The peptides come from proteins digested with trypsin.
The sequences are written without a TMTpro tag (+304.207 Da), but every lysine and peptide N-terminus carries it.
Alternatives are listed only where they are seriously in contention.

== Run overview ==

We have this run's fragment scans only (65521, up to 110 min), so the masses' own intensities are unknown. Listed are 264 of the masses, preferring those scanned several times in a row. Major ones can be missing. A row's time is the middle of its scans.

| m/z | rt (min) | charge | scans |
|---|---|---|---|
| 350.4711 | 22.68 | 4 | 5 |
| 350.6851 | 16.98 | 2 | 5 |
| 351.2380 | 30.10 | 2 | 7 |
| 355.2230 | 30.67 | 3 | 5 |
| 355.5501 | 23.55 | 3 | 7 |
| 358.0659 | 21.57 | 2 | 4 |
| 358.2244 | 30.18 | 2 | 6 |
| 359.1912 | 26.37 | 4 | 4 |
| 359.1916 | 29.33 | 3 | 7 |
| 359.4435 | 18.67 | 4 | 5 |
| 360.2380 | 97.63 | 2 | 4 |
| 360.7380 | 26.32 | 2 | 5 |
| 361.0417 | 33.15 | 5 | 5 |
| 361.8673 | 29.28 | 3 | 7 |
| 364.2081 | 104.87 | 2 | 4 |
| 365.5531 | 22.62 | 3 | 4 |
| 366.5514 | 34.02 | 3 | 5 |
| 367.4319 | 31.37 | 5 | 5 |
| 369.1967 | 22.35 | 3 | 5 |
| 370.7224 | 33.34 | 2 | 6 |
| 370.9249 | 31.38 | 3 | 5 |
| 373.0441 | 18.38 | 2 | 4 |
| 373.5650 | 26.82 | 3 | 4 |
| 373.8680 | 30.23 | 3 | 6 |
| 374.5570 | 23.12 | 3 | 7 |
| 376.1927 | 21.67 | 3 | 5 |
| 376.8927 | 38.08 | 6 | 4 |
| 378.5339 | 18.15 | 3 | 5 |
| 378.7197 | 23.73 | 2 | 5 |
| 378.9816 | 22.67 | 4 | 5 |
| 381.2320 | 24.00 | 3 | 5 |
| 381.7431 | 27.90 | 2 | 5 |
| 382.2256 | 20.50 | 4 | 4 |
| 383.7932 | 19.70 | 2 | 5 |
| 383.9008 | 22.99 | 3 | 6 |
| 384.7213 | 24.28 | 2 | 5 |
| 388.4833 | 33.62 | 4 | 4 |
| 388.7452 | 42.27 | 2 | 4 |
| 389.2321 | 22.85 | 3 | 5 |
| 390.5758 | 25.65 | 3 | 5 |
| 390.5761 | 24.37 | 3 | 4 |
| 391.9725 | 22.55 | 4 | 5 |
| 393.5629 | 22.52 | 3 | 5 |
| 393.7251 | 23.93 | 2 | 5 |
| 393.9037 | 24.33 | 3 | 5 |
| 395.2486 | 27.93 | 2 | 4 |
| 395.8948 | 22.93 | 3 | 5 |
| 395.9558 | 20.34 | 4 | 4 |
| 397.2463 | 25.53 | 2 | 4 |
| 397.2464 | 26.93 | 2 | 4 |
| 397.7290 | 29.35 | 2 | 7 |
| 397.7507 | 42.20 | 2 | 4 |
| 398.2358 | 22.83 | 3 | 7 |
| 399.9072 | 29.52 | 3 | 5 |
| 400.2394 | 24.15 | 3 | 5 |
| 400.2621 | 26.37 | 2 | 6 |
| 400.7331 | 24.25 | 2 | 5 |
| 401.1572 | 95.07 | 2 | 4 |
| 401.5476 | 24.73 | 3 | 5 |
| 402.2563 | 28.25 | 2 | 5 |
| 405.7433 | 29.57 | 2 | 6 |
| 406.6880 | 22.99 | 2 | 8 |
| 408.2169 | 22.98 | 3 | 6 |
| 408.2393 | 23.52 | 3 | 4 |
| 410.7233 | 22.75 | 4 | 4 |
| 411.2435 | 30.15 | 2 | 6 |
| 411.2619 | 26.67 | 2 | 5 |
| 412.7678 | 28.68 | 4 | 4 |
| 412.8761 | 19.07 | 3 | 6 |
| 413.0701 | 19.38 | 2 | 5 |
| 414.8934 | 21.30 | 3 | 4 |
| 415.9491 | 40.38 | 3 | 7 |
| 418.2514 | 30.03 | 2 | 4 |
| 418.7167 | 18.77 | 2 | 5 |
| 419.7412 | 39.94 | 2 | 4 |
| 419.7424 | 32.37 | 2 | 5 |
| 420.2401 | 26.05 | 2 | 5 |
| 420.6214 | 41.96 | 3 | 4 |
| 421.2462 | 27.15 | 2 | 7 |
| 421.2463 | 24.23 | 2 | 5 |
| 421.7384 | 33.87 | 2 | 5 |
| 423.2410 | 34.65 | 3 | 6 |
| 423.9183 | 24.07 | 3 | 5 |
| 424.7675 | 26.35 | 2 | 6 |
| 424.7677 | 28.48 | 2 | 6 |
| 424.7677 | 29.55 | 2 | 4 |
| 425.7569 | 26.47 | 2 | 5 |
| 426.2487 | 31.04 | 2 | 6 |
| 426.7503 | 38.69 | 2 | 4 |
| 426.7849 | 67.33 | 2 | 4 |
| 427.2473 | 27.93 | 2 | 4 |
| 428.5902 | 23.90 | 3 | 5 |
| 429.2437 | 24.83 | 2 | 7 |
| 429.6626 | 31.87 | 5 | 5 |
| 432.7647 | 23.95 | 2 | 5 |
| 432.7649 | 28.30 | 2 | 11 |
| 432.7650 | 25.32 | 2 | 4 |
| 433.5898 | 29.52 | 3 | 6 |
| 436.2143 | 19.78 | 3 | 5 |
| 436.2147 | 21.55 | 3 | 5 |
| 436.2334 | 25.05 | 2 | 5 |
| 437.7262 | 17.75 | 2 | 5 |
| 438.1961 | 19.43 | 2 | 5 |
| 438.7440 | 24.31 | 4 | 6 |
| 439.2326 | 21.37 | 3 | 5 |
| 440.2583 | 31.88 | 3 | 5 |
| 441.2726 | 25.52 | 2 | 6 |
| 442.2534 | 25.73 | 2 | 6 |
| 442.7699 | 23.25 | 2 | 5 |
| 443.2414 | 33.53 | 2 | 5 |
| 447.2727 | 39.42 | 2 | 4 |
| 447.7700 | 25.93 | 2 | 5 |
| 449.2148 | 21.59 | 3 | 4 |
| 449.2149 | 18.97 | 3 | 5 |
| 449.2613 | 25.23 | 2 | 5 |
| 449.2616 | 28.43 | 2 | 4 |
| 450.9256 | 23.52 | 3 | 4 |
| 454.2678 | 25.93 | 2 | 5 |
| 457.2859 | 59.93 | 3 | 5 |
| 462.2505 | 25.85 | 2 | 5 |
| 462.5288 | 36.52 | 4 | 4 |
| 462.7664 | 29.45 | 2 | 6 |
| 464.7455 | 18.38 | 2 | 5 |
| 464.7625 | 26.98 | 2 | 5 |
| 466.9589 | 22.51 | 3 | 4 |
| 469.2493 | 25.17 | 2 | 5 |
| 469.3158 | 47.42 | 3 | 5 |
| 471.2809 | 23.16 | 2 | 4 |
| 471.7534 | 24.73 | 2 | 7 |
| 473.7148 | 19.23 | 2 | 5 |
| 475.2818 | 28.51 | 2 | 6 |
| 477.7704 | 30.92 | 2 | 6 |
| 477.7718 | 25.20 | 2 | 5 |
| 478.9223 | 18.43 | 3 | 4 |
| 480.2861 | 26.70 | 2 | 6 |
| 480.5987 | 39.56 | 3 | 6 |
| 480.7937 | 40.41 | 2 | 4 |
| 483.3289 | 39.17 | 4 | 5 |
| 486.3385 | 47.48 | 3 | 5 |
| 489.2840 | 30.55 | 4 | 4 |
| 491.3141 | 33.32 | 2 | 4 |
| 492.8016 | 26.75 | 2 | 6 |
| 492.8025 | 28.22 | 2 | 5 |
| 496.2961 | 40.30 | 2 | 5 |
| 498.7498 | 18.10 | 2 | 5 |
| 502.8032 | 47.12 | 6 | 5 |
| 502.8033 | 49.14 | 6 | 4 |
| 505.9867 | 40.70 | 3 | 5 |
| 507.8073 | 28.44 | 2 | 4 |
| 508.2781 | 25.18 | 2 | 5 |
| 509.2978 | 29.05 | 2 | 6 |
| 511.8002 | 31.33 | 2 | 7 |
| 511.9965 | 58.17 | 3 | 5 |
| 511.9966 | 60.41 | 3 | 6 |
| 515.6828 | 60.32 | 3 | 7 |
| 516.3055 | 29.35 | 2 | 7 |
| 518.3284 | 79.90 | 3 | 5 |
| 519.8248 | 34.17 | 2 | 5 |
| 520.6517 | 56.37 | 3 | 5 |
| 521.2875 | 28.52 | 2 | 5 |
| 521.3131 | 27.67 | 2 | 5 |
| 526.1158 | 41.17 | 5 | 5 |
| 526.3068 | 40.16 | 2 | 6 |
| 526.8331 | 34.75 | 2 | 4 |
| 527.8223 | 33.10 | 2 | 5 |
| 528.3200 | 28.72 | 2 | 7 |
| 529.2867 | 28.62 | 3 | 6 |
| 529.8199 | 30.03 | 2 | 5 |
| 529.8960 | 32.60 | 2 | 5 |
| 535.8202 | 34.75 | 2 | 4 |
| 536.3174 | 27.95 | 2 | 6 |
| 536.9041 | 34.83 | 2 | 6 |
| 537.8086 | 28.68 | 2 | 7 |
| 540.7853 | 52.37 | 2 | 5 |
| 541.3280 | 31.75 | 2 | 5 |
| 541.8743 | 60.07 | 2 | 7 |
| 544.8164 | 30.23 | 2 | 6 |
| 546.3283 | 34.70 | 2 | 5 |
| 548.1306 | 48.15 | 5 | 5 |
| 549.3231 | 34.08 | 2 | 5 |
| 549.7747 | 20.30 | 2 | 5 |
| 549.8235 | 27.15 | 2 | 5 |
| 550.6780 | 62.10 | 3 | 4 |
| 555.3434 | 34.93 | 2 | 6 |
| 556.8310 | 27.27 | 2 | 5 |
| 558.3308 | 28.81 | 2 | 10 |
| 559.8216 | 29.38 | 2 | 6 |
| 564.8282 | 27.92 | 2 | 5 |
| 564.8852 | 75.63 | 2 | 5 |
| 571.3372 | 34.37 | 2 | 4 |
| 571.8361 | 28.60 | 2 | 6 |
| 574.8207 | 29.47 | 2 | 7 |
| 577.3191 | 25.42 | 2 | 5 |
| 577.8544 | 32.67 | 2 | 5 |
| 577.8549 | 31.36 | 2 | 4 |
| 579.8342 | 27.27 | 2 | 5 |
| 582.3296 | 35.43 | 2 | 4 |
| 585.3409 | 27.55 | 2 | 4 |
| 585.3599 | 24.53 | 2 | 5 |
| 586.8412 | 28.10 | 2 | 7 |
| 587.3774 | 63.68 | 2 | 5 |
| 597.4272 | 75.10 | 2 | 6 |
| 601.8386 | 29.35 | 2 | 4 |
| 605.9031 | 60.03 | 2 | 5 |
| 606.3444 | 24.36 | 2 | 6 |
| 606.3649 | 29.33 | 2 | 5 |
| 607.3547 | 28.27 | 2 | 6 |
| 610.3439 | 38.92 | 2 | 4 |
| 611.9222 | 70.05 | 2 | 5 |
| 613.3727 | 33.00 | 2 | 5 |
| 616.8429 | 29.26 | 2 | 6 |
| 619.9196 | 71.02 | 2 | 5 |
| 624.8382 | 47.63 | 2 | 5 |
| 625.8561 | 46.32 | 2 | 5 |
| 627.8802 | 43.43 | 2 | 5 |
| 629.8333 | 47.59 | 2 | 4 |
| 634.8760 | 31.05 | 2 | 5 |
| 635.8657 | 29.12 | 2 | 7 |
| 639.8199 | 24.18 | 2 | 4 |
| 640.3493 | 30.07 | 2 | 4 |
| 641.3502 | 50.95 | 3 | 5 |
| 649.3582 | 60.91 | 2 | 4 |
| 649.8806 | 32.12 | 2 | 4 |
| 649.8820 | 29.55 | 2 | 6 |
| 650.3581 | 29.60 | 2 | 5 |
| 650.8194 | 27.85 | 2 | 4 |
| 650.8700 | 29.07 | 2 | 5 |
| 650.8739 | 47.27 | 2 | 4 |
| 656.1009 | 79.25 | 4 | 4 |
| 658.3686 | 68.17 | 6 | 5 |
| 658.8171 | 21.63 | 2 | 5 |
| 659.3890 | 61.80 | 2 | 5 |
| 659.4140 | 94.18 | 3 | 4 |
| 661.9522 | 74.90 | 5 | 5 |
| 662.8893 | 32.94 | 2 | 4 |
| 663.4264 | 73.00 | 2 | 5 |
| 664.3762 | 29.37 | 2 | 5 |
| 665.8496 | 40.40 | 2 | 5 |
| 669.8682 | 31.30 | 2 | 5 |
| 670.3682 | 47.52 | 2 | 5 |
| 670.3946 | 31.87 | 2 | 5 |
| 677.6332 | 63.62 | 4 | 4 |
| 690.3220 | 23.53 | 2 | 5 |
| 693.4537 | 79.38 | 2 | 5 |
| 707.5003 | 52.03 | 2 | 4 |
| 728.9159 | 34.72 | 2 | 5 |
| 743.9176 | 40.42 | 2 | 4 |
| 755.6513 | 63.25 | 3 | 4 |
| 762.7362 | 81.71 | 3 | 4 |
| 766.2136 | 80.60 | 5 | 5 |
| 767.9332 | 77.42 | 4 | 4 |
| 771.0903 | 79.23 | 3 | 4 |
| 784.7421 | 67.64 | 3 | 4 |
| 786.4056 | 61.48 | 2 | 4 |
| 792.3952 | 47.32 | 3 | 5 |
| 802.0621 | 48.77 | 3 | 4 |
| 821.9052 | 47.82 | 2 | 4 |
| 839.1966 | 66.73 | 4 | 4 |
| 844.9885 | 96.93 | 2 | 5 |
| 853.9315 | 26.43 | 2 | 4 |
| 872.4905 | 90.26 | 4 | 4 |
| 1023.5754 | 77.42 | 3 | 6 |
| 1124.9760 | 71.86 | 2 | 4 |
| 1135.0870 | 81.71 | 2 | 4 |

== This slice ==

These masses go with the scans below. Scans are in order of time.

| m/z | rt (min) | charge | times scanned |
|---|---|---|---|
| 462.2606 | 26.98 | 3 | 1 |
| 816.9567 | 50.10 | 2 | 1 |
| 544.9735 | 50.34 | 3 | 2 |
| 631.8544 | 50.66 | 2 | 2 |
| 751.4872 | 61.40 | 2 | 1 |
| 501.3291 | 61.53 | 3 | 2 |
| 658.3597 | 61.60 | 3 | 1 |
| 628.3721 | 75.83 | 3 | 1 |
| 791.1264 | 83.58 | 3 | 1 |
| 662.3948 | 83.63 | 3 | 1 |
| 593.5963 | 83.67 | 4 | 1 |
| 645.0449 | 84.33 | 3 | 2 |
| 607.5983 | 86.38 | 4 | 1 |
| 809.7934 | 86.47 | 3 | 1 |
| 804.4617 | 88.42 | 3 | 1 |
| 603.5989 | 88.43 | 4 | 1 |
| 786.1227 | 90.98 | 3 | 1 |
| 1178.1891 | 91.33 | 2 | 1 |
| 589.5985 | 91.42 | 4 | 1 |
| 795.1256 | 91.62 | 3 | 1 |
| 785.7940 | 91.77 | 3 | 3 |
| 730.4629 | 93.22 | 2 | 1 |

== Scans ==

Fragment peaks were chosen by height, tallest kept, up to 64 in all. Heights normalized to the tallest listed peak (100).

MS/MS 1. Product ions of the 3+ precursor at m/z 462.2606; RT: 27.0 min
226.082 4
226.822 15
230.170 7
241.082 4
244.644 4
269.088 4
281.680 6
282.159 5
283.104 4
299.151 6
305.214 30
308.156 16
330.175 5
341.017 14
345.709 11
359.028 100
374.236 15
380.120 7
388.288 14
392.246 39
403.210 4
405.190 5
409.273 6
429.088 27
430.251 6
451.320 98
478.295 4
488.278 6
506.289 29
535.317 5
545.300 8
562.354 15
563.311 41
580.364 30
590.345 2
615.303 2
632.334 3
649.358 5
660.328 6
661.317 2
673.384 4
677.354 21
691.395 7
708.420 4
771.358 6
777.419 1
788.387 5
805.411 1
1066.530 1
Matched peaks:
y1 +K: 451.32
y2 +E: 580.36
y3 +Q: 708.42
b1 +S: 392.25
b2 +N: 506.29
b3 +G: 563.31
b4 +N: 677.35
b5 +Q: 805.41
y2-18: 562.35
y2-18^2+: 281.68
y3-17: 691.40
y3-18^2+: 345.71
b2-18: 488.28
b3-18: 545.30
b4-17: 660.33
b5-17: 788.39
a2: 478.30
a3: 535.32
a4: 649.36
a5: 777.42
whole tag: 305.21
Putative IDs:
  SNGNQEK (99%)

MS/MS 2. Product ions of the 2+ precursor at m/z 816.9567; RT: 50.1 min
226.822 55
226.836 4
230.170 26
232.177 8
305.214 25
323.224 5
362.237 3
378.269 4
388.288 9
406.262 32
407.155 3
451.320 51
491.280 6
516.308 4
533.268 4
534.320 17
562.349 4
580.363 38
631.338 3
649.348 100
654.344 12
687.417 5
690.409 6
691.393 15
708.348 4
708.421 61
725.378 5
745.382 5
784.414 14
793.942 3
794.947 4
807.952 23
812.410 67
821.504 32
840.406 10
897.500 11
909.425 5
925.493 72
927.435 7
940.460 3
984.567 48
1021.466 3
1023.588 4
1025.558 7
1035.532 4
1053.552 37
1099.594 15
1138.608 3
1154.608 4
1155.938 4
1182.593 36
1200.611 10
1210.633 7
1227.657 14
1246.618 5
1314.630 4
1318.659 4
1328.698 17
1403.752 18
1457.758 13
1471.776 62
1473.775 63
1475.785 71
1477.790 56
Matched peaks:
y1 +K: 451.32
y2 +E: 580.36
y3 +Q: 708.42
y4 +I: 821.50
y5 +Y: 984.57
y6 +D: 1099.59
y7 +Q: 1227.66
b1 +T: 406.26
b2 +Q: 534.32
b3 +D: 649.35
b4 +Y: 812.41
b5 +I: 925.49
b6 +Q: 1053.55
b7 +E: 1182.59
y2-18: 562.35
y3-18: 690.41
y3-17: 691.39
y7-17: 1210.63
b2-18: 516.31
b3-18: 631.34
a1: 378.27
a4: 784.41
a5: 897.50
a6: 1025.56
prec-18^2+: 807.95
internal QDY: 407.16
whole tag: 305.21
Putative IDs:
  TQDYIQEK (99%)

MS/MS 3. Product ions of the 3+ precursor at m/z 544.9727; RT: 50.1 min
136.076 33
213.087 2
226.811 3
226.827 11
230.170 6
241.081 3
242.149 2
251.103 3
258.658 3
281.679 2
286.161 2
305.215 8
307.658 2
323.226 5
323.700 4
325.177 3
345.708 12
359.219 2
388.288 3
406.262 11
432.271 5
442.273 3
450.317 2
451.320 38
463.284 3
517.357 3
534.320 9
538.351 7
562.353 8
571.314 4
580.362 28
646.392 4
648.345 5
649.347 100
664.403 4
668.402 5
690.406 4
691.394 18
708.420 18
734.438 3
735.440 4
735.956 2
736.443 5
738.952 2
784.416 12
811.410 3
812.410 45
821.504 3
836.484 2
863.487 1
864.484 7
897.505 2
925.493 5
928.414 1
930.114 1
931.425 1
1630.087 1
Same neutral mass as scan 2, at another charge and at about the same time. The peaks in common include that scan's b2, b3, b4, b5, y1, y2, y3 and y4.
Matched peaks:
y1 +K: 451.32
y2 +E: 580.36
y3 +Q: 708.42
y4 +I: 821.50
b1 +T: 406.26
b2 +Q: 534.32
b3 +D: 649.35
b4 +Y: 812.41
b5 +I: 925.49
y2-18: 562.35
y2-18^2+: 281.68
y3-18: 690.41
y3-17: 691.39
y3-18^2+: 345.71
a4: 784.42
internal IQ: 242.15
Imm-Y: 136.08
whole tag: 305.22
Putative IDs:
  TQDYIQEK (99%)

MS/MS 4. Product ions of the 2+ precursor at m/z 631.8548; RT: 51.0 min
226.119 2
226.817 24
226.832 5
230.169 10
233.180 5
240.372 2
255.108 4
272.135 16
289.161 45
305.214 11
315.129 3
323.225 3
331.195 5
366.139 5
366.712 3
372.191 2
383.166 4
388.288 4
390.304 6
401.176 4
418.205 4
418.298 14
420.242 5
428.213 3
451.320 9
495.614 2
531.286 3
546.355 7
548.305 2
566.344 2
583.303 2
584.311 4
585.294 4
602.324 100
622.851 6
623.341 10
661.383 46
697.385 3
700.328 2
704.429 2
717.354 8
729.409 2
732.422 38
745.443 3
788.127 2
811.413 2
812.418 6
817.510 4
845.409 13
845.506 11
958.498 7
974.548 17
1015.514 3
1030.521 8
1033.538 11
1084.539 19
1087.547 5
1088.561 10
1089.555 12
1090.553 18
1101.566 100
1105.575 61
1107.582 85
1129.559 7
Matched peaks:
y2 +NR: 289.16
y3 +E: 418.21
y4 +I: 531.29
y5 +A: 602.32
y6 +D: 717.35
y7 +Q: 845.41
b1 +L: 418.30
b2 +Q: 546.36
b3 +D: 661.38
b4 +A: 732.42
b5 +I: 845.51
b6 +E: 974.55
y2-17: 272.14
y3-17: 401.18
y5-18: 584.31
y5-17: 585.29
y6-17: 700.33
a1: 390.30
a4: 704.43
a5: 817.51
prec-18^2+: 622.85
prec-17^2+: 623.34
internal QDA: 315.13
internal QDAI: 428.21
whole tag: 305.21
Putative IDs:
  LQDAIENR (99%)

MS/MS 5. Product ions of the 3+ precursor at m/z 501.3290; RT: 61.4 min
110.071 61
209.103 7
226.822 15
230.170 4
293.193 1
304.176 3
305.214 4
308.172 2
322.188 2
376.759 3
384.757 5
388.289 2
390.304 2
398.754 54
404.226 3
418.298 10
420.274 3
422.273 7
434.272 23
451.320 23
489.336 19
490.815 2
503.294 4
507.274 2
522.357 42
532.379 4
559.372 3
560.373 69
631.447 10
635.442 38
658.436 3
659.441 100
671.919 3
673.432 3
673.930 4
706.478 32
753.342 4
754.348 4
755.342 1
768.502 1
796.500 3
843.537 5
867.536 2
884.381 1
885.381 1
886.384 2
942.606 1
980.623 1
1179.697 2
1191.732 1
Matched peaks:
y1 +K: 451.32
y2 +A: 522.36
y3 +L: 635.44
y4 +A: 706.48
y5 +H: 843.54
y5^2+: 422.27
y6 +V: 942.61
b1 +L: 418.30
b2 +A: 489.34
b3 +A: 560.37
b4 +V: 659.44
b5 +H: 796.50
b5^2+: 398.75
b6 +A: 867.54
b6^2+: 434.27
b7 +L: 980.62
b7^2+: 490.82
a1: 390.30
a3: 532.38
a4: 631.45
a5: 768.50
internal HA: 209.10
internal AVH: 308.17
internal HAL: 322.19
Imm-H: 110.07
whole tag: 305.21
Putative IDs:
  LAAVHALAK (99%)
Probably co-isolated: SDMDMIVAGTR (3+, m/z 500.59): y4 404.23, y5 503.29, b2 507.27, b4 753.34, b5 884.38

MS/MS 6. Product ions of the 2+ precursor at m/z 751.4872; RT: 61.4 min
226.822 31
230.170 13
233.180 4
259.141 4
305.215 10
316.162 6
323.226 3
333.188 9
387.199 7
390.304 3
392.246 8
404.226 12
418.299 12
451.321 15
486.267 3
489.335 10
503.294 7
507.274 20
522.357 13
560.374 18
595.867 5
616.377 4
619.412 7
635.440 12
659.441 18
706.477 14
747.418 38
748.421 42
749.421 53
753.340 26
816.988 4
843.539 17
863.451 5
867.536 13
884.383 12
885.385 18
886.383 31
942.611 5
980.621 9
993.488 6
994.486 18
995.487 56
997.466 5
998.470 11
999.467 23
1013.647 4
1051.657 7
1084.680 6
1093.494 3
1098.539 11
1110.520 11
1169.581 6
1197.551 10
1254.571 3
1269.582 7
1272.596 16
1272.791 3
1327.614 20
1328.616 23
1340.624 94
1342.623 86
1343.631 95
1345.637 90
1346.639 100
Same neutral mass as scan 5, in a different charge state and at about the same time. Recurring here: scan 5's b6, b7, y1, y2, y3, y4, y5 and y6.
Matched peaks:
y1 +K: 451.32
y2 +A: 522.36
y3 +L: 635.44
y4 +A: 706.48
y5 +H: 843.54
y6 +V: 942.61
y7 +A: 1013.65
y8 +A: 1084.68
b1 +L: 418.30
b2 +A: 489.34
b3 +A: 560.37
b4 +V: 659.44
b6 +HA: 867.54
b7 +L: 980.62
b8 +A: 1051.66
a1: 390.30
whole tag: 305.22
Putative IDs:
  LAAVHALAK (90%)
Probably co-isolated: SDMDMIVAGTR (2+, m/z 750.38): y3 333.19, y4 404.23, y5 503.29, b2 507.27, y6 616.38, y7 747.42, b4 753.34, b5 884.38, y9 993.49, b6 997.47

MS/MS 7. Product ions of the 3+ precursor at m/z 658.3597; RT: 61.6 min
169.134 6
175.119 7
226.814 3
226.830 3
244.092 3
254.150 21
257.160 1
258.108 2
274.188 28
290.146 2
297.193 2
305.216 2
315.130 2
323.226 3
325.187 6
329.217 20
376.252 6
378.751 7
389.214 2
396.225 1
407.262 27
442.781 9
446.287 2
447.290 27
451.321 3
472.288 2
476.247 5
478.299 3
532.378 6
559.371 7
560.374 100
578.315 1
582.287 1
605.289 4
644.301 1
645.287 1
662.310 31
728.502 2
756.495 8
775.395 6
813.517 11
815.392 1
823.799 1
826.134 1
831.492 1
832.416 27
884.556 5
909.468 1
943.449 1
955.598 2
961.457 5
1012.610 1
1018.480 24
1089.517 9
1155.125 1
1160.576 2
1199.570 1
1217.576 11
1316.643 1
Matched peaks:
y1 +R: 175.12
y2 +V: 274.19
y3 +D: 389.21
y4 +S: 476.25
y5 +E: 605.29
y6 +G: 662.31
y7 +I: 775.40
y8 +G: 832.42
y9 +E: 961.46
y10 +G: 1018.48
y11 +A: 1089.52
y13 +GA: 1217.58
y14 +V: 1316.64
b1 +A: 376.25
b2 +A: 447.29
b3 +I: 560.37
b5 +PV: 756.50
b6 +G: 813.52
b7 +A: 884.56
b8 +A: 955.60
b9 +G: 1012.61
y2-17: 257.16
y6-18: 644.30
y6-17: 645.29
y8-17: 815.39
y9-18: 943.45
y13-18: 1199.57
a3: 532.38
a5: 728.50
internal GEG: 244.09
internal PVG: 254.15
internal AGE: 258.11
internal AGEG: 315.13
internal PVGA: 325.19
internal PVGAA: 396.23
whole tag: 305.22
Putative IDs:
  AAIPVGAAGEGIGESDVR (99%)

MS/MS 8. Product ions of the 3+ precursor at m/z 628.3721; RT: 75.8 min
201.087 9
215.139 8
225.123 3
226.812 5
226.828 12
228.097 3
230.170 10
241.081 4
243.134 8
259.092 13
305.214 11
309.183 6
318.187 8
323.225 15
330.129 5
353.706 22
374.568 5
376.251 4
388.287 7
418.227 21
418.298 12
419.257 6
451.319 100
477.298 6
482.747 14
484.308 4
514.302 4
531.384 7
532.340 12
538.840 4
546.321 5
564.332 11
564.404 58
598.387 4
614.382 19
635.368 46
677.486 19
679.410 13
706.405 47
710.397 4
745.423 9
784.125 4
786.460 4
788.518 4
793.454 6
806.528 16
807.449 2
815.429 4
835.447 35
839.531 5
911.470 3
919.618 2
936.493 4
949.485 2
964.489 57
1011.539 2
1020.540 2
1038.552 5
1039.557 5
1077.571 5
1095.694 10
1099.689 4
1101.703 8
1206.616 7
Matched peaks:
y1 +K: 451.32
y2 +L: 564.40
y3 +I: 677.49
y4 +E: 806.53
y5 +I: 919.62
b1 +A: 376.25
b2 +T: 477.30
b3 +S: 564.33
b4 +A: 635.37
b5 +A: 706.41
b6 +E: 835.45
b7 +E: 964.49
b8 +I: 1077.57
b9 +E: 1206.62
y4-18: 788.52
y11-18^2+: 745.42
b3-18: 546.32
a6: 807.45
a7: 936.49
internal AE: 201.09
internal EI-28: 215.14
internal EI-18: 225.12
internal EE-18: 241.08
internal EI: 243.13
internal EE: 259.09
internal AEE: 330.13
whole tag: 305.21
Putative IDs:
  ATSAAEEIEILK (99%)

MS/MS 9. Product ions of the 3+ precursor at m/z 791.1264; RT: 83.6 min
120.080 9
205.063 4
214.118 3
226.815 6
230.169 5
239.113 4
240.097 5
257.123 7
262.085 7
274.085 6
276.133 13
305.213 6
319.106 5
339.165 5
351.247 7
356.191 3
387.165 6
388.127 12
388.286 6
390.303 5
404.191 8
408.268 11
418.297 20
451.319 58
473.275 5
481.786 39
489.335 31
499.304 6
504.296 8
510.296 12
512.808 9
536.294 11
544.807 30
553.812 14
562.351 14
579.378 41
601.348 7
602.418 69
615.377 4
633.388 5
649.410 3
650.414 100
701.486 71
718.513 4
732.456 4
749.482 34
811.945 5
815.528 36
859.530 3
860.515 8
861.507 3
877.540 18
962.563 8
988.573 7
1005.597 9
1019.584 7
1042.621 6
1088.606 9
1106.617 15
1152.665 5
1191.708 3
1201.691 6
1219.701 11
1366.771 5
Matched peaks:
y1 +K: 451.32
y2 +Q: 579.38
y3 +A: 650.41
y4 +V: 749.48
y5 +Q: 877.54
y6 +Q: 1005.60
y7 +F: 1152.67
b1 +I: 418.30
b2 +A: 489.34
b3 +I: 602.42
b4 +V: 701.49
b5 +N: 815.53
b6 +M(ox): 962.56
b7 +G: 1019.58
b8 +S: 1106.62
b9 +L: 1219.70
b10 +F: 1366.77
y2-17: 562.35
y4-17: 732.46
y5-17: 860.52
y6-17: 988.57
b8-64: 1042.62
b8-18: 1088.61
b9-18: 1201.69
a1: 390.30
a9: 1191.71
internal M(ox)G: 205.06
internal VN: 214.12
internal QQ: 257.12
internal NM(ox): 262.09
internal FQ: 276.13
internal NM(ox)G: 319.11
internal QQV: 356.19
internal FQQ: 404.19
Imm-F: 120.08
whole tag: 305.21
Putative IDs:
  IAIVNM(ox)GSLFQQVAQK (99%)

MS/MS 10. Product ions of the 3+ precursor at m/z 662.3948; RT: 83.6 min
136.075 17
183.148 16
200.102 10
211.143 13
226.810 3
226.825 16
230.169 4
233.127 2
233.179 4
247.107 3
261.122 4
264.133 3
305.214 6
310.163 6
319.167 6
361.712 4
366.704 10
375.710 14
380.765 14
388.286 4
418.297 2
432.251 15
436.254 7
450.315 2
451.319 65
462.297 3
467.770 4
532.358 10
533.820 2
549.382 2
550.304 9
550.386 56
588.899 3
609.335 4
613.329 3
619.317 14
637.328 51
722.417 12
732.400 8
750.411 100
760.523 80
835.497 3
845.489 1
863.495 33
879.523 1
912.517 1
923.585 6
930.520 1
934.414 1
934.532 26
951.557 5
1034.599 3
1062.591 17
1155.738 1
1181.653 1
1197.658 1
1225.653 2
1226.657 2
Matched peaks:
y1 +K: 451.32
y2 +V: 550.39
y4 +PL: 760.52
y4^2+: 380.77
y5 +Y: 923.59
y5^2+: 462.30
b1 +M: 436.25
b3 +NS: 637.33
b4 +L: 750.41
b5 +I: 863.50
b6 +A: 934.53
b7 +Q: 1062.59
b8 +Y: 1225.65
b3-18: 619.32
b4-18: 732.40
b5-18: 845.49
a3: 609.34
a4: 722.42
a5: 835.50
a7: 1034.60
a8: 1197.66
internal PL-28: 183.15
internal AQ: 200.10
internal PL: 211.14
internal YP-28: 233.13
internal YP: 261.12
Imm-Y: 136.08
whole tag: 305.21
b8 M+1: 1226.66
Putative IDs:
  MNSLIAQYPLVK (99%)

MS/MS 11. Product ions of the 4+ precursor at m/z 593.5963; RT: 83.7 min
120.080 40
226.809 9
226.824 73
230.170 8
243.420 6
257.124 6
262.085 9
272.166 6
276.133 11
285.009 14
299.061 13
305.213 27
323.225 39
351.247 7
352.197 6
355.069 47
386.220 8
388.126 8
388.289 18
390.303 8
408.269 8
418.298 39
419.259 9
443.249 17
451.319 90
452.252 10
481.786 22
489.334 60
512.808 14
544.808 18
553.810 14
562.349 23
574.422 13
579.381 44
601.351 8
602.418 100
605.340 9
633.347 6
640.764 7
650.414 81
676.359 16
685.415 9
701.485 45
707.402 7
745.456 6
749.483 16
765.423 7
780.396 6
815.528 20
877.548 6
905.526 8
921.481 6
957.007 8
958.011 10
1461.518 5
The same neutral mass as scan 9, in a different charge state and at about the same time. The peaks in common include that scan's b3, b4, b5, y1, y2, y3, y4 and y5.
Matched peaks:
y1 +K: 451.32
y2 +Q: 579.38
y3 +A: 650.41
y4 +V: 749.48
y5 +Q: 877.55
b1 +I: 418.30
b2 +A: 489.33
b3 +I: 602.42
b4 +V: 701.49
b5 +N: 815.53
y2-17: 562.35
a1: 390.30
a3: 574.42
internal QQ: 257.12
internal NM(ox): 262.09
internal FQ: 276.13
Imm-F: 120.08
whole tag: 305.21
Putative IDs:
  IAIVNM(ox)GSLFQQVAQK (99%)

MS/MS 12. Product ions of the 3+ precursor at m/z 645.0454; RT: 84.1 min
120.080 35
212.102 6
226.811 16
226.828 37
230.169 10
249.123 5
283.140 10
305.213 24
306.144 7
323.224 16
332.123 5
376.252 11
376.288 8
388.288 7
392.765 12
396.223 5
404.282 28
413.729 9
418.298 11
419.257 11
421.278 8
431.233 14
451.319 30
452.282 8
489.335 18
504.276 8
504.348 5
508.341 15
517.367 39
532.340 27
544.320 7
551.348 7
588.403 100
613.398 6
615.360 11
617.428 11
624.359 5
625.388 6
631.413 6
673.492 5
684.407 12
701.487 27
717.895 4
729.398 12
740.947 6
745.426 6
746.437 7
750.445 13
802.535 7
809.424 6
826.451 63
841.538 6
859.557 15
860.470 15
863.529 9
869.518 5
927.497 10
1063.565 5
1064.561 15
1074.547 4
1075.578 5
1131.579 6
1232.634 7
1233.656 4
Matched peaks:
y3 +QQR: 431.23
y4 +L: 544.32
y5 +A: 615.36
y6 +N: 729.40
y7 +P: 826.45
y7^2+: 413.73
y8 +T: 927.50
y10 +GF: 1131.58
y11 +T: 1232.63
b1 +V: 404.28
b2 +L: 517.37
b3 +A: 588.40
b4 +I: 701.49
b5 +T: 802.54
b6 +G: 859.56
y7-17: 809.42
b6-18: 841.54
a1: 376.29
a4: 673.49
internal PN: 212.10
internal FT: 249.12
internal PNA: 283.14
internal TGF: 306.14
internal PNAL: 396.22
Imm-F: 120.08
whole tag: 305.21
Putative IDs:
  VLAITGFTPNALQQR (99%)

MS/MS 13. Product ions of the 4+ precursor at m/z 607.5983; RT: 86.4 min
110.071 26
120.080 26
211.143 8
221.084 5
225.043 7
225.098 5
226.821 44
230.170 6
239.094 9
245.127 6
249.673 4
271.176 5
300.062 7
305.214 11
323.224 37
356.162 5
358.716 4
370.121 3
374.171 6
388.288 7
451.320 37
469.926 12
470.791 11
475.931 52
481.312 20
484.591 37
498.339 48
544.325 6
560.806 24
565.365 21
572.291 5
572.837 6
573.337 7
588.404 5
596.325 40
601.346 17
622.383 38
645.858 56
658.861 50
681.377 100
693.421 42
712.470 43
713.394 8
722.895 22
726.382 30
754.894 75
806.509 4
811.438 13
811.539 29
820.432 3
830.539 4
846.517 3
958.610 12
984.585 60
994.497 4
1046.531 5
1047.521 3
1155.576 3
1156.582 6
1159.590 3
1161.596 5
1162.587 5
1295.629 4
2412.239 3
Matched peaks:
y1 +K: 451.32
y2 +N: 565.37
y3 +G: 622.38
y4 +A: 693.42
y5 +L: 806.51
b7^2+: 560.81
b8^2+ +A: 596.33
b9^2+ +V: 645.86
b10^2+ +A: 681.38
b11^2+ +M(ox): 754.89
b12^2+ +L: 811.44
whole tag: 305.21
Putative IDs:
  NYRPVADAVAM(ox)LLAGNK (99%)

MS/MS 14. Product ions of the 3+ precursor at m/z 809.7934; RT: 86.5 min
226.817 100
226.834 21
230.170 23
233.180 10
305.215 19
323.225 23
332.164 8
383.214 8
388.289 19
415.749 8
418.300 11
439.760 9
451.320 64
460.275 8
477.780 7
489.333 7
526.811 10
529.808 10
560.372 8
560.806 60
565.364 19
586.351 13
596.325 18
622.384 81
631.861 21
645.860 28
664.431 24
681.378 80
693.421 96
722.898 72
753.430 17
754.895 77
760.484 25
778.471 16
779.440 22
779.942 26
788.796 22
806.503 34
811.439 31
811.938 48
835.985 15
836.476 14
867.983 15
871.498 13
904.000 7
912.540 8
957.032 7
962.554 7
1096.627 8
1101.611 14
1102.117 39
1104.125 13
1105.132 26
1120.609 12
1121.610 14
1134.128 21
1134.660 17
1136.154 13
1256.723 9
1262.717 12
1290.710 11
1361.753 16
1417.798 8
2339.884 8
Same neutral mass as scan 13, at another charge and at about the same time. Recurring here: scan 13's b10^2+, b11^2+, b12^2+, y1, y2, y3, y4 and y5.
Matched peaks:
y1 +K: 451.32
y2 +N: 565.36
y3 +G: 622.38
y4 +A: 693.42
y5 +L: 806.50
b7: 1120.61
b7^2+: 560.81
b8^2+ +A: 596.33
b9 +V: 1290.71
b9^2+: 645.86
b10 +A: 1361.75
b10^2+: 681.38
b11^2+ +M(ox): 754.90
b12^2+ +L: 811.44
b13^2+ +L: 867.98
y14-18^2+: 836.48
a9: 1262.72
internal AM(ox)L: 332.16
whole tag: 305.22
b12^2+ M+1: 811.94
b7 M+1: 1121.61
Putative IDs:
  NYRPVADAVAM(ox)LLAGNK (99%)

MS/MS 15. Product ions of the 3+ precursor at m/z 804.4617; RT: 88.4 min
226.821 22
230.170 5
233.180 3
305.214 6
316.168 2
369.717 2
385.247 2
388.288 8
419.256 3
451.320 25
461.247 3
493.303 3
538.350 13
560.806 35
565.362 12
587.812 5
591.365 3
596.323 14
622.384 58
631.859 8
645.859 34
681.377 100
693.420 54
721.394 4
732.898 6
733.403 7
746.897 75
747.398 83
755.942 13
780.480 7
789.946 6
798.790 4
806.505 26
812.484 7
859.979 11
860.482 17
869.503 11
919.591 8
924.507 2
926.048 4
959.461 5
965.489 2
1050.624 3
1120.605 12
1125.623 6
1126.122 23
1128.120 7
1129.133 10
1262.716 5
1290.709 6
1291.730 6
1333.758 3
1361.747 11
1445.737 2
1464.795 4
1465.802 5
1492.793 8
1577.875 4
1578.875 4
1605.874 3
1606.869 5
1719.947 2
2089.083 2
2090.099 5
Against scan 14, the neutral mass is about 16.00 Da lighter. The peaks in common include that scan's b9^2+, b10, b10^2+, y1, y2, y3, y4 and y5. Moved by the same mass, divided by the ion's charge: scan 14's b11^2+ to 746.90, b13^2+ to 859.98.
Matched peaks:
y1 +K: 451.32
y2 +N: 565.36
y3 +G: 622.38
y4 +A: 693.42
y5 +L: 806.51
y6 +L: 919.59
y7 +M: 1050.62
b1 +N: 419.26
b3^2+ +YR: 369.72
b7: 1120.61
b7^2+: 560.81
b8^2+ +A: 596.32
b9 +V: 1290.71
b9^2+: 645.86
b10 +A: 1361.75
b10^2+: 681.38
b11 +M: 1492.79
b11^2+: 746.90
b12 +L: 1605.87
b13^2+ +L: 859.98
b3-17: 721.39
b8-17^2+: 587.81
a9: 1262.72
a10: 1333.76
a11: 1464.80
a12: 1577.88
prec-17^3+: 798.79
internal AML: 316.17
whole tag: 305.21
b11^2+ M+1: 747.40
b13^2+ M+1: 860.48
a11 M+1: 1465.80
a12 M+1: 1578.88
b12 M+1: 1606.87
Putative IDs:
  NYRPVADAVAMLLAGNK (99%)

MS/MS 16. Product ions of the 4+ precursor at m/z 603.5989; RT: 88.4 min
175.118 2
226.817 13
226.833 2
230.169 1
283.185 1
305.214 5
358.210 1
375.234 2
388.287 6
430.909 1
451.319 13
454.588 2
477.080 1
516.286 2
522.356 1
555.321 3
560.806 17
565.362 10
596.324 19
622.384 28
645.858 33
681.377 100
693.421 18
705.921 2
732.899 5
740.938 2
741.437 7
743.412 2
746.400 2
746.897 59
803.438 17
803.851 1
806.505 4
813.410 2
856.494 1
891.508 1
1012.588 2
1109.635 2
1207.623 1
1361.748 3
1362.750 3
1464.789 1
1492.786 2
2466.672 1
The same neutral mass as scan 15, at another charge and at about the same time. Shared peaks include that scan's b10^2+, b11, b11^2+, y1, y2, y3, y4 and y5.
Matched peaks:
y1 +K: 451.32
y2 +N: 565.36
y2^2+: 283.19
y3 +G: 622.38
y4 +A: 693.42
y5 +L: 806.51
b7^2+: 560.81
b8^2+ +A: 596.32
b9^2+ +V: 645.86
b10 +A: 1361.75
b10^2+: 681.38
b11 +M: 1492.79
b11^2+: 746.90
b12^2+ +L: 803.44
a11: 1464.79
whole tag: 305.21
b10 M+1: 1362.75
Putative IDs:
  NYRPVADAVAMLLAGNK (99%)

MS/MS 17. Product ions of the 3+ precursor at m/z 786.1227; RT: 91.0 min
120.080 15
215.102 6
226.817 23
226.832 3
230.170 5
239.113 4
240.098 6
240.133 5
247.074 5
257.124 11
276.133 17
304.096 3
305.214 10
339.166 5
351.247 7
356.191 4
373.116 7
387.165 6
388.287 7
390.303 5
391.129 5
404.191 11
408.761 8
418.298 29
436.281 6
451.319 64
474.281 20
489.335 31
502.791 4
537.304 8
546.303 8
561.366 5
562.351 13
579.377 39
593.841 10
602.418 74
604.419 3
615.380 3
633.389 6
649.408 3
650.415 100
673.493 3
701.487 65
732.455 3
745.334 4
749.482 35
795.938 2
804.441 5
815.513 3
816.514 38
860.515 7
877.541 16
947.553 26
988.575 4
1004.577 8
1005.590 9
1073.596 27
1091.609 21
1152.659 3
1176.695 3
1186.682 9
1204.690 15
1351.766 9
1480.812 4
Compared with scan 11, the neutral mass is about 15.01 Da lighter. Recurring here: that scan's b2, b3, b4, y1, y2, y3, y4 and y5.
Matched peaks:
y1 +K: 451.32
y2 +Q: 579.38
y3 +A: 650.42
y4 +V: 749.48
y5 +Q: 877.54
y6 +Q: 1005.59
y7 +F: 1152.66
b1 +I: 418.30
b2 +A: 489.34
b3 +I: 602.42
b4 +V: 701.49
b5 +N(deam): 816.51
b6 +M: 947.55
b7 +G: 1004.58
b8 +S: 1091.61
b9 +L: 1204.69
b10 +F: 1351.77
y2-18: 561.37
y2-17: 562.35
y4-17: 732.46
y5-17: 860.52
y6-17: 988.58
b8-18: 1073.60
b9-18: 1186.68
a1: 390.30
a4: 673.49
a9: 1176.70
internal VN(deam): 215.10
internal N(deam)M: 247.07
internal QQ: 257.12
internal FQ: 276.13
internal N(deam)MG: 304.10
internal QQV: 356.19
internal N(deam)MGS: 391.13
internal FQQ: 404.19
Imm-F: 120.08
whole tag: 305.21
Putative IDs:
  IAIVN(deam)MGSLFQQVAQK (99%)

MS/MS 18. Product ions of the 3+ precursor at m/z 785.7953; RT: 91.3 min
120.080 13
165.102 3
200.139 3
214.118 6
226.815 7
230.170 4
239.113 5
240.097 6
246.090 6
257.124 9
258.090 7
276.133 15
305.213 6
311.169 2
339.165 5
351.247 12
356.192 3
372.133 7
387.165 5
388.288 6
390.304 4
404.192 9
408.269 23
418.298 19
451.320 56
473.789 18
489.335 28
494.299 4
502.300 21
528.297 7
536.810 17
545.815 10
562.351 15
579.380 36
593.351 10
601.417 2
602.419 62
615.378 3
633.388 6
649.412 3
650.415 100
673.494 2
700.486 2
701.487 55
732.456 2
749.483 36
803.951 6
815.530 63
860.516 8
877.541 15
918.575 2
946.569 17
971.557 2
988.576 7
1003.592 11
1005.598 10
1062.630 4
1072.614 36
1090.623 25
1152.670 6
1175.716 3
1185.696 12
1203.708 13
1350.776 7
Compared with scan 17, the neutral mass is about 0.98 Da lighter. Recurring here: scan 17's b4, y1, y2, y3, y4, y5, y6 and y7. Moved by the same mass: that scan's b5 to 815.53, b6 to 946.57, b7 to 1003.59, b8 to 1090.62, b9 to 1203.71.
Matched peaks:
y1 +K: 451.32
y2 +Q: 579.38
y3 +A: 650.42
y4 +V: 749.48
y5 +Q: 877.54
y6 +Q: 1005.60
y7 +F: 1152.67
b1 +I: 418.30
b2 +A: 489.34
b3 +I: 602.42
b4 +V: 701.49
b5 +N: 815.53
b6 +M: 946.57
b7 +G: 1003.59
b8 +S: 1090.62
b9 +L: 1203.71
b10 +F: 1350.78
y2-17: 562.35
y4-17: 732.46
y5-17: 860.52
y6-17: 988.58
b8-18: 1072.61
b9-18: 1185.70
a1: 390.30
a4: 673.49
a6: 918.58
a8: 1062.63
a9: 1175.72
internal VN: 214.12
internal NM: 246.09
internal QQ: 257.12
internal FQ: 276.13
internal QQV: 356.19
internal FQQ: 404.19
Imm-F: 120.08
whole tag: 305.21
Putative IDs:
  IAIVNMGSLFQQVAQK (99%)

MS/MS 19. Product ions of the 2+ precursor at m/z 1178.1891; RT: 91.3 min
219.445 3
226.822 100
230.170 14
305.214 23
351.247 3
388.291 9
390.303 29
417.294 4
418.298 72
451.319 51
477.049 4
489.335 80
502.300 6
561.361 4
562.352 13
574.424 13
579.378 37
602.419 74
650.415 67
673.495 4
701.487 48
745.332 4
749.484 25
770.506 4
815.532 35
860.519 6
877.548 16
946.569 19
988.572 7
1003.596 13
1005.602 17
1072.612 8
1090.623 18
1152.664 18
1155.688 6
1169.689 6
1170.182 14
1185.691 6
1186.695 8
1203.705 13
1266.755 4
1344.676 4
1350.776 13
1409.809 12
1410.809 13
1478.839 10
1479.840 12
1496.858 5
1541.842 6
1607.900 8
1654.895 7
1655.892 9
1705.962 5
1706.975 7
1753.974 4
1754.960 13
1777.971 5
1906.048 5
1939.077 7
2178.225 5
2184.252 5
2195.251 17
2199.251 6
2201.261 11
Same neutral mass as scan 18, at another charge and at about the same time. Shared peaks include that scan's b10, y1, y2, y3, y4, y5, y6 and y7.
Matched peaks:
y1 +K: 451.32
y2 +Q: 579.38
y3 +A: 650.42
y4 +V: 749.48
y5 +Q: 877.55
y6 +Q: 1005.60
y7 +F: 1152.66
y10 +GSL: 1409.81
y12 +NM: 1654.90
y13 +V: 1753.97
b1 +I: 418.30
b2 +A: 489.34
b3 +I: 602.42
b4 +V: 701.49
b5 +N: 815.53
b6 +M: 946.57
b7 +G: 1003.60
b8 +S: 1090.62
b9 +L: 1203.71
b10 +F: 1350.78
b11 +Q: 1478.84
b13 +QV: 1705.96
y2-17: 562.35
y5-17: 860.52
y6-17: 988.57
b8-18: 1072.61
b9-18: 1185.69
a1: 390.30
a3: 574.42
a4: 673.50
whole tag: 305.21
b9-18 M+1: 1186.70
y10 M+1: 1410.81
b11 M+1: 1479.84
y12 M+1: 1655.89
b13 M+1: 1706.98
Putative IDs:
  IAIVNMGSLFQQVAQK (99%)

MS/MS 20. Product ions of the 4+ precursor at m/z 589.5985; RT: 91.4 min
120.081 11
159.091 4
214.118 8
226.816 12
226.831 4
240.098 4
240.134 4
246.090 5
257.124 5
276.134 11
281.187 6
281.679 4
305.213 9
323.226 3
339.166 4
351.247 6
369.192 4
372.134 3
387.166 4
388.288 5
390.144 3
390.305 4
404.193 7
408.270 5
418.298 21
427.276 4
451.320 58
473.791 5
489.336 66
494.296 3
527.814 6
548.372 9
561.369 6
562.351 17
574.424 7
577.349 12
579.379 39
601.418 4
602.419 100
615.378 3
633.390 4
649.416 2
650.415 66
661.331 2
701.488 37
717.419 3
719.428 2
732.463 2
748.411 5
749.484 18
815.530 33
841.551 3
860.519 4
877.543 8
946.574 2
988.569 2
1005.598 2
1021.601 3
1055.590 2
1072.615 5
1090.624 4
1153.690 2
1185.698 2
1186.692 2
Same neutral mass as scan 18, in a different charge state and at about the same time. Recurring here: that scan's b6, b8, y1, y2, y3, y4, y5 and y6.
Matched peaks:
y1 +K: 451.32
y2 +Q: 579.38
y3 +A: 650.42
y4 +V: 749.48
y5 +Q: 877.54
y6 +Q: 1005.60
b1 +I: 418.30
b2 +A: 489.34
b3 +I: 602.42
b4 +V: 701.49
b5 +N: 815.53
b6 +M: 946.57
b8 +GS: 1090.62
y2-18: 561.37
y2-17: 562.35
y2-17^2+: 281.68
y4-17: 732.46
y5-17: 860.52
y6-17: 988.57
b8-18: 1072.62
b9-18: 1185.70
b9-17: 1186.69
a1: 390.31
a3: 574.42
internal VN: 214.12
internal NM: 246.09
internal QQ: 257.12
internal FQ: 276.13
internal NMGS: 390.14
internal FQQ: 404.19
Imm-F: 120.08
whole tag: 305.21
Putative IDs:
  IAIVNMGSLFQQVAQK (99%)

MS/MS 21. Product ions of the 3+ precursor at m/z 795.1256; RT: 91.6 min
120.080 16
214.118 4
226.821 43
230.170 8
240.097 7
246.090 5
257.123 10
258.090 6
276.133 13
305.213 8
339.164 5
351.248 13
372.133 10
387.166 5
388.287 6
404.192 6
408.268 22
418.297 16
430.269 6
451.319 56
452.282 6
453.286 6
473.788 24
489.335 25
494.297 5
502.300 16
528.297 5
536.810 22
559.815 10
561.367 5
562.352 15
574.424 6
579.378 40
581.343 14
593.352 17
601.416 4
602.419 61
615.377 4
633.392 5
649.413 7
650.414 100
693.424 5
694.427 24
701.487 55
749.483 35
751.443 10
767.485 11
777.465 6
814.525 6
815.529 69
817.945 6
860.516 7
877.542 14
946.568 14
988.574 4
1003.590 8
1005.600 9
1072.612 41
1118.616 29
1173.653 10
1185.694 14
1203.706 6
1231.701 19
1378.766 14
Relative to scan 20, this peptide measures about 27.99 Da heavier. Shared peaks include scan 20's b5, b6, y1, y2, y3, y4, y5 and y6. Moved by the same mass: scan 20's b8 to 1118.62.
Matched peaks:
y1 +K: 451.32
y2 +Q: 579.38
y3 +A: 650.41
y4 +V: 749.48
y5 +Q: 877.54
y6 +Q: 1005.60
b1 +I: 418.30
b2 +A: 489.34
b3 +I: 602.42
b4 +V: 701.49
b5 +N: 815.53
b6 +M: 946.57
b7 +G: 1003.59
b8 +S(fo): 1118.62
b9 +L: 1231.70
b10 +F: 1378.77
y2-18: 561.37
y2-17: 562.35
y5-17: 860.52
y6-17: 988.57
a3: 574.42
a9: 1203.71
internal VN: 214.12
internal NM: 246.09
internal QQ: 257.12
internal FQ: 276.13
internal FQQ: 404.19
Imm-F: 120.08
whole tag: 305.21
Putative IDs:
  IAIVNMGS(fo)LFQQVAQK (90%)

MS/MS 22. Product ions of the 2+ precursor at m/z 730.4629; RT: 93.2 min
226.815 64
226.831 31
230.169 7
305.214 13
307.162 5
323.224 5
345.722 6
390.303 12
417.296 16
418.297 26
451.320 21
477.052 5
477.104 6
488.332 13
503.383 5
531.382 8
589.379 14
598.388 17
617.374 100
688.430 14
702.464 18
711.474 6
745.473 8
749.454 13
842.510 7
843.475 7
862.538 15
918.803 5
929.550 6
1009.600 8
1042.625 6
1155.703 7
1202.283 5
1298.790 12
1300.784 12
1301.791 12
Matched peaks:
y1 +K: 451.32
y2 +F: 598.39
y3 +I: 711.47
y4 +M: 842.51
y5 +S: 929.55
y6 +L: 1042.63
b1 +L: 418.30
b2 +L: 531.38
b4 +SM: 749.45
b5 +I: 862.54
b6 +F: 1009.60
a1: 390.30
a2: 503.38
whole tag: 305.21
Putative IDs:
  LLSMIFK (99%)

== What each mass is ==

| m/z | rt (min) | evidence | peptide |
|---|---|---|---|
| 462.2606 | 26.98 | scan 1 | SNGNQEK |
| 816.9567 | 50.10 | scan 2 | TQDYIQEK |
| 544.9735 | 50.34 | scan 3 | TQDYIQEK |
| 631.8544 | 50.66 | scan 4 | LQDAIENR |
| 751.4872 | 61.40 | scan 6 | LAAVHALAK |
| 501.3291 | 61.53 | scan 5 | LAAVHALAK |
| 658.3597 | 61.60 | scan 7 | AAIPVGAAGEGIGESDVR |
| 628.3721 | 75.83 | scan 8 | ATSAAEEIEILK |
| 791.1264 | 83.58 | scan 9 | IAIVNM(ox)GSLFQQVAQK |
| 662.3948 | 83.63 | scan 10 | MNSLIAQYPLVK |
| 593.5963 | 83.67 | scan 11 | IAIVNM(ox)GSLFQQVAQK |
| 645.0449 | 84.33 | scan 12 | VLAITGFTPNALQQR |
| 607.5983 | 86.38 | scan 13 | NYRPVADAVAM(ox)LLAGNK |
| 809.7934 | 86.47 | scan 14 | NYRPVADAVAM(ox)LLAGNK |
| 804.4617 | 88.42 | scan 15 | NYRPVADAVAMLLAGNK |
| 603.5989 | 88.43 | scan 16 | NYRPVADAVAMLLAGNK |
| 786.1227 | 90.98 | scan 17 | IAIVN(deam)MGSLFQQVAQK |
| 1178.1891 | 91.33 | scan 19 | IAIVNMGSLFQQVAQK |
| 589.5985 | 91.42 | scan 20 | IAIVNMGSLFQQVAQK |
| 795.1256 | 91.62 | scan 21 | IAIVNMGS(fo)LFQQVAQK |
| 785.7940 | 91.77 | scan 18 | IAIVNMGSLFQQVAQK |
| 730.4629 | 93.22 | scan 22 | LLSMIFK |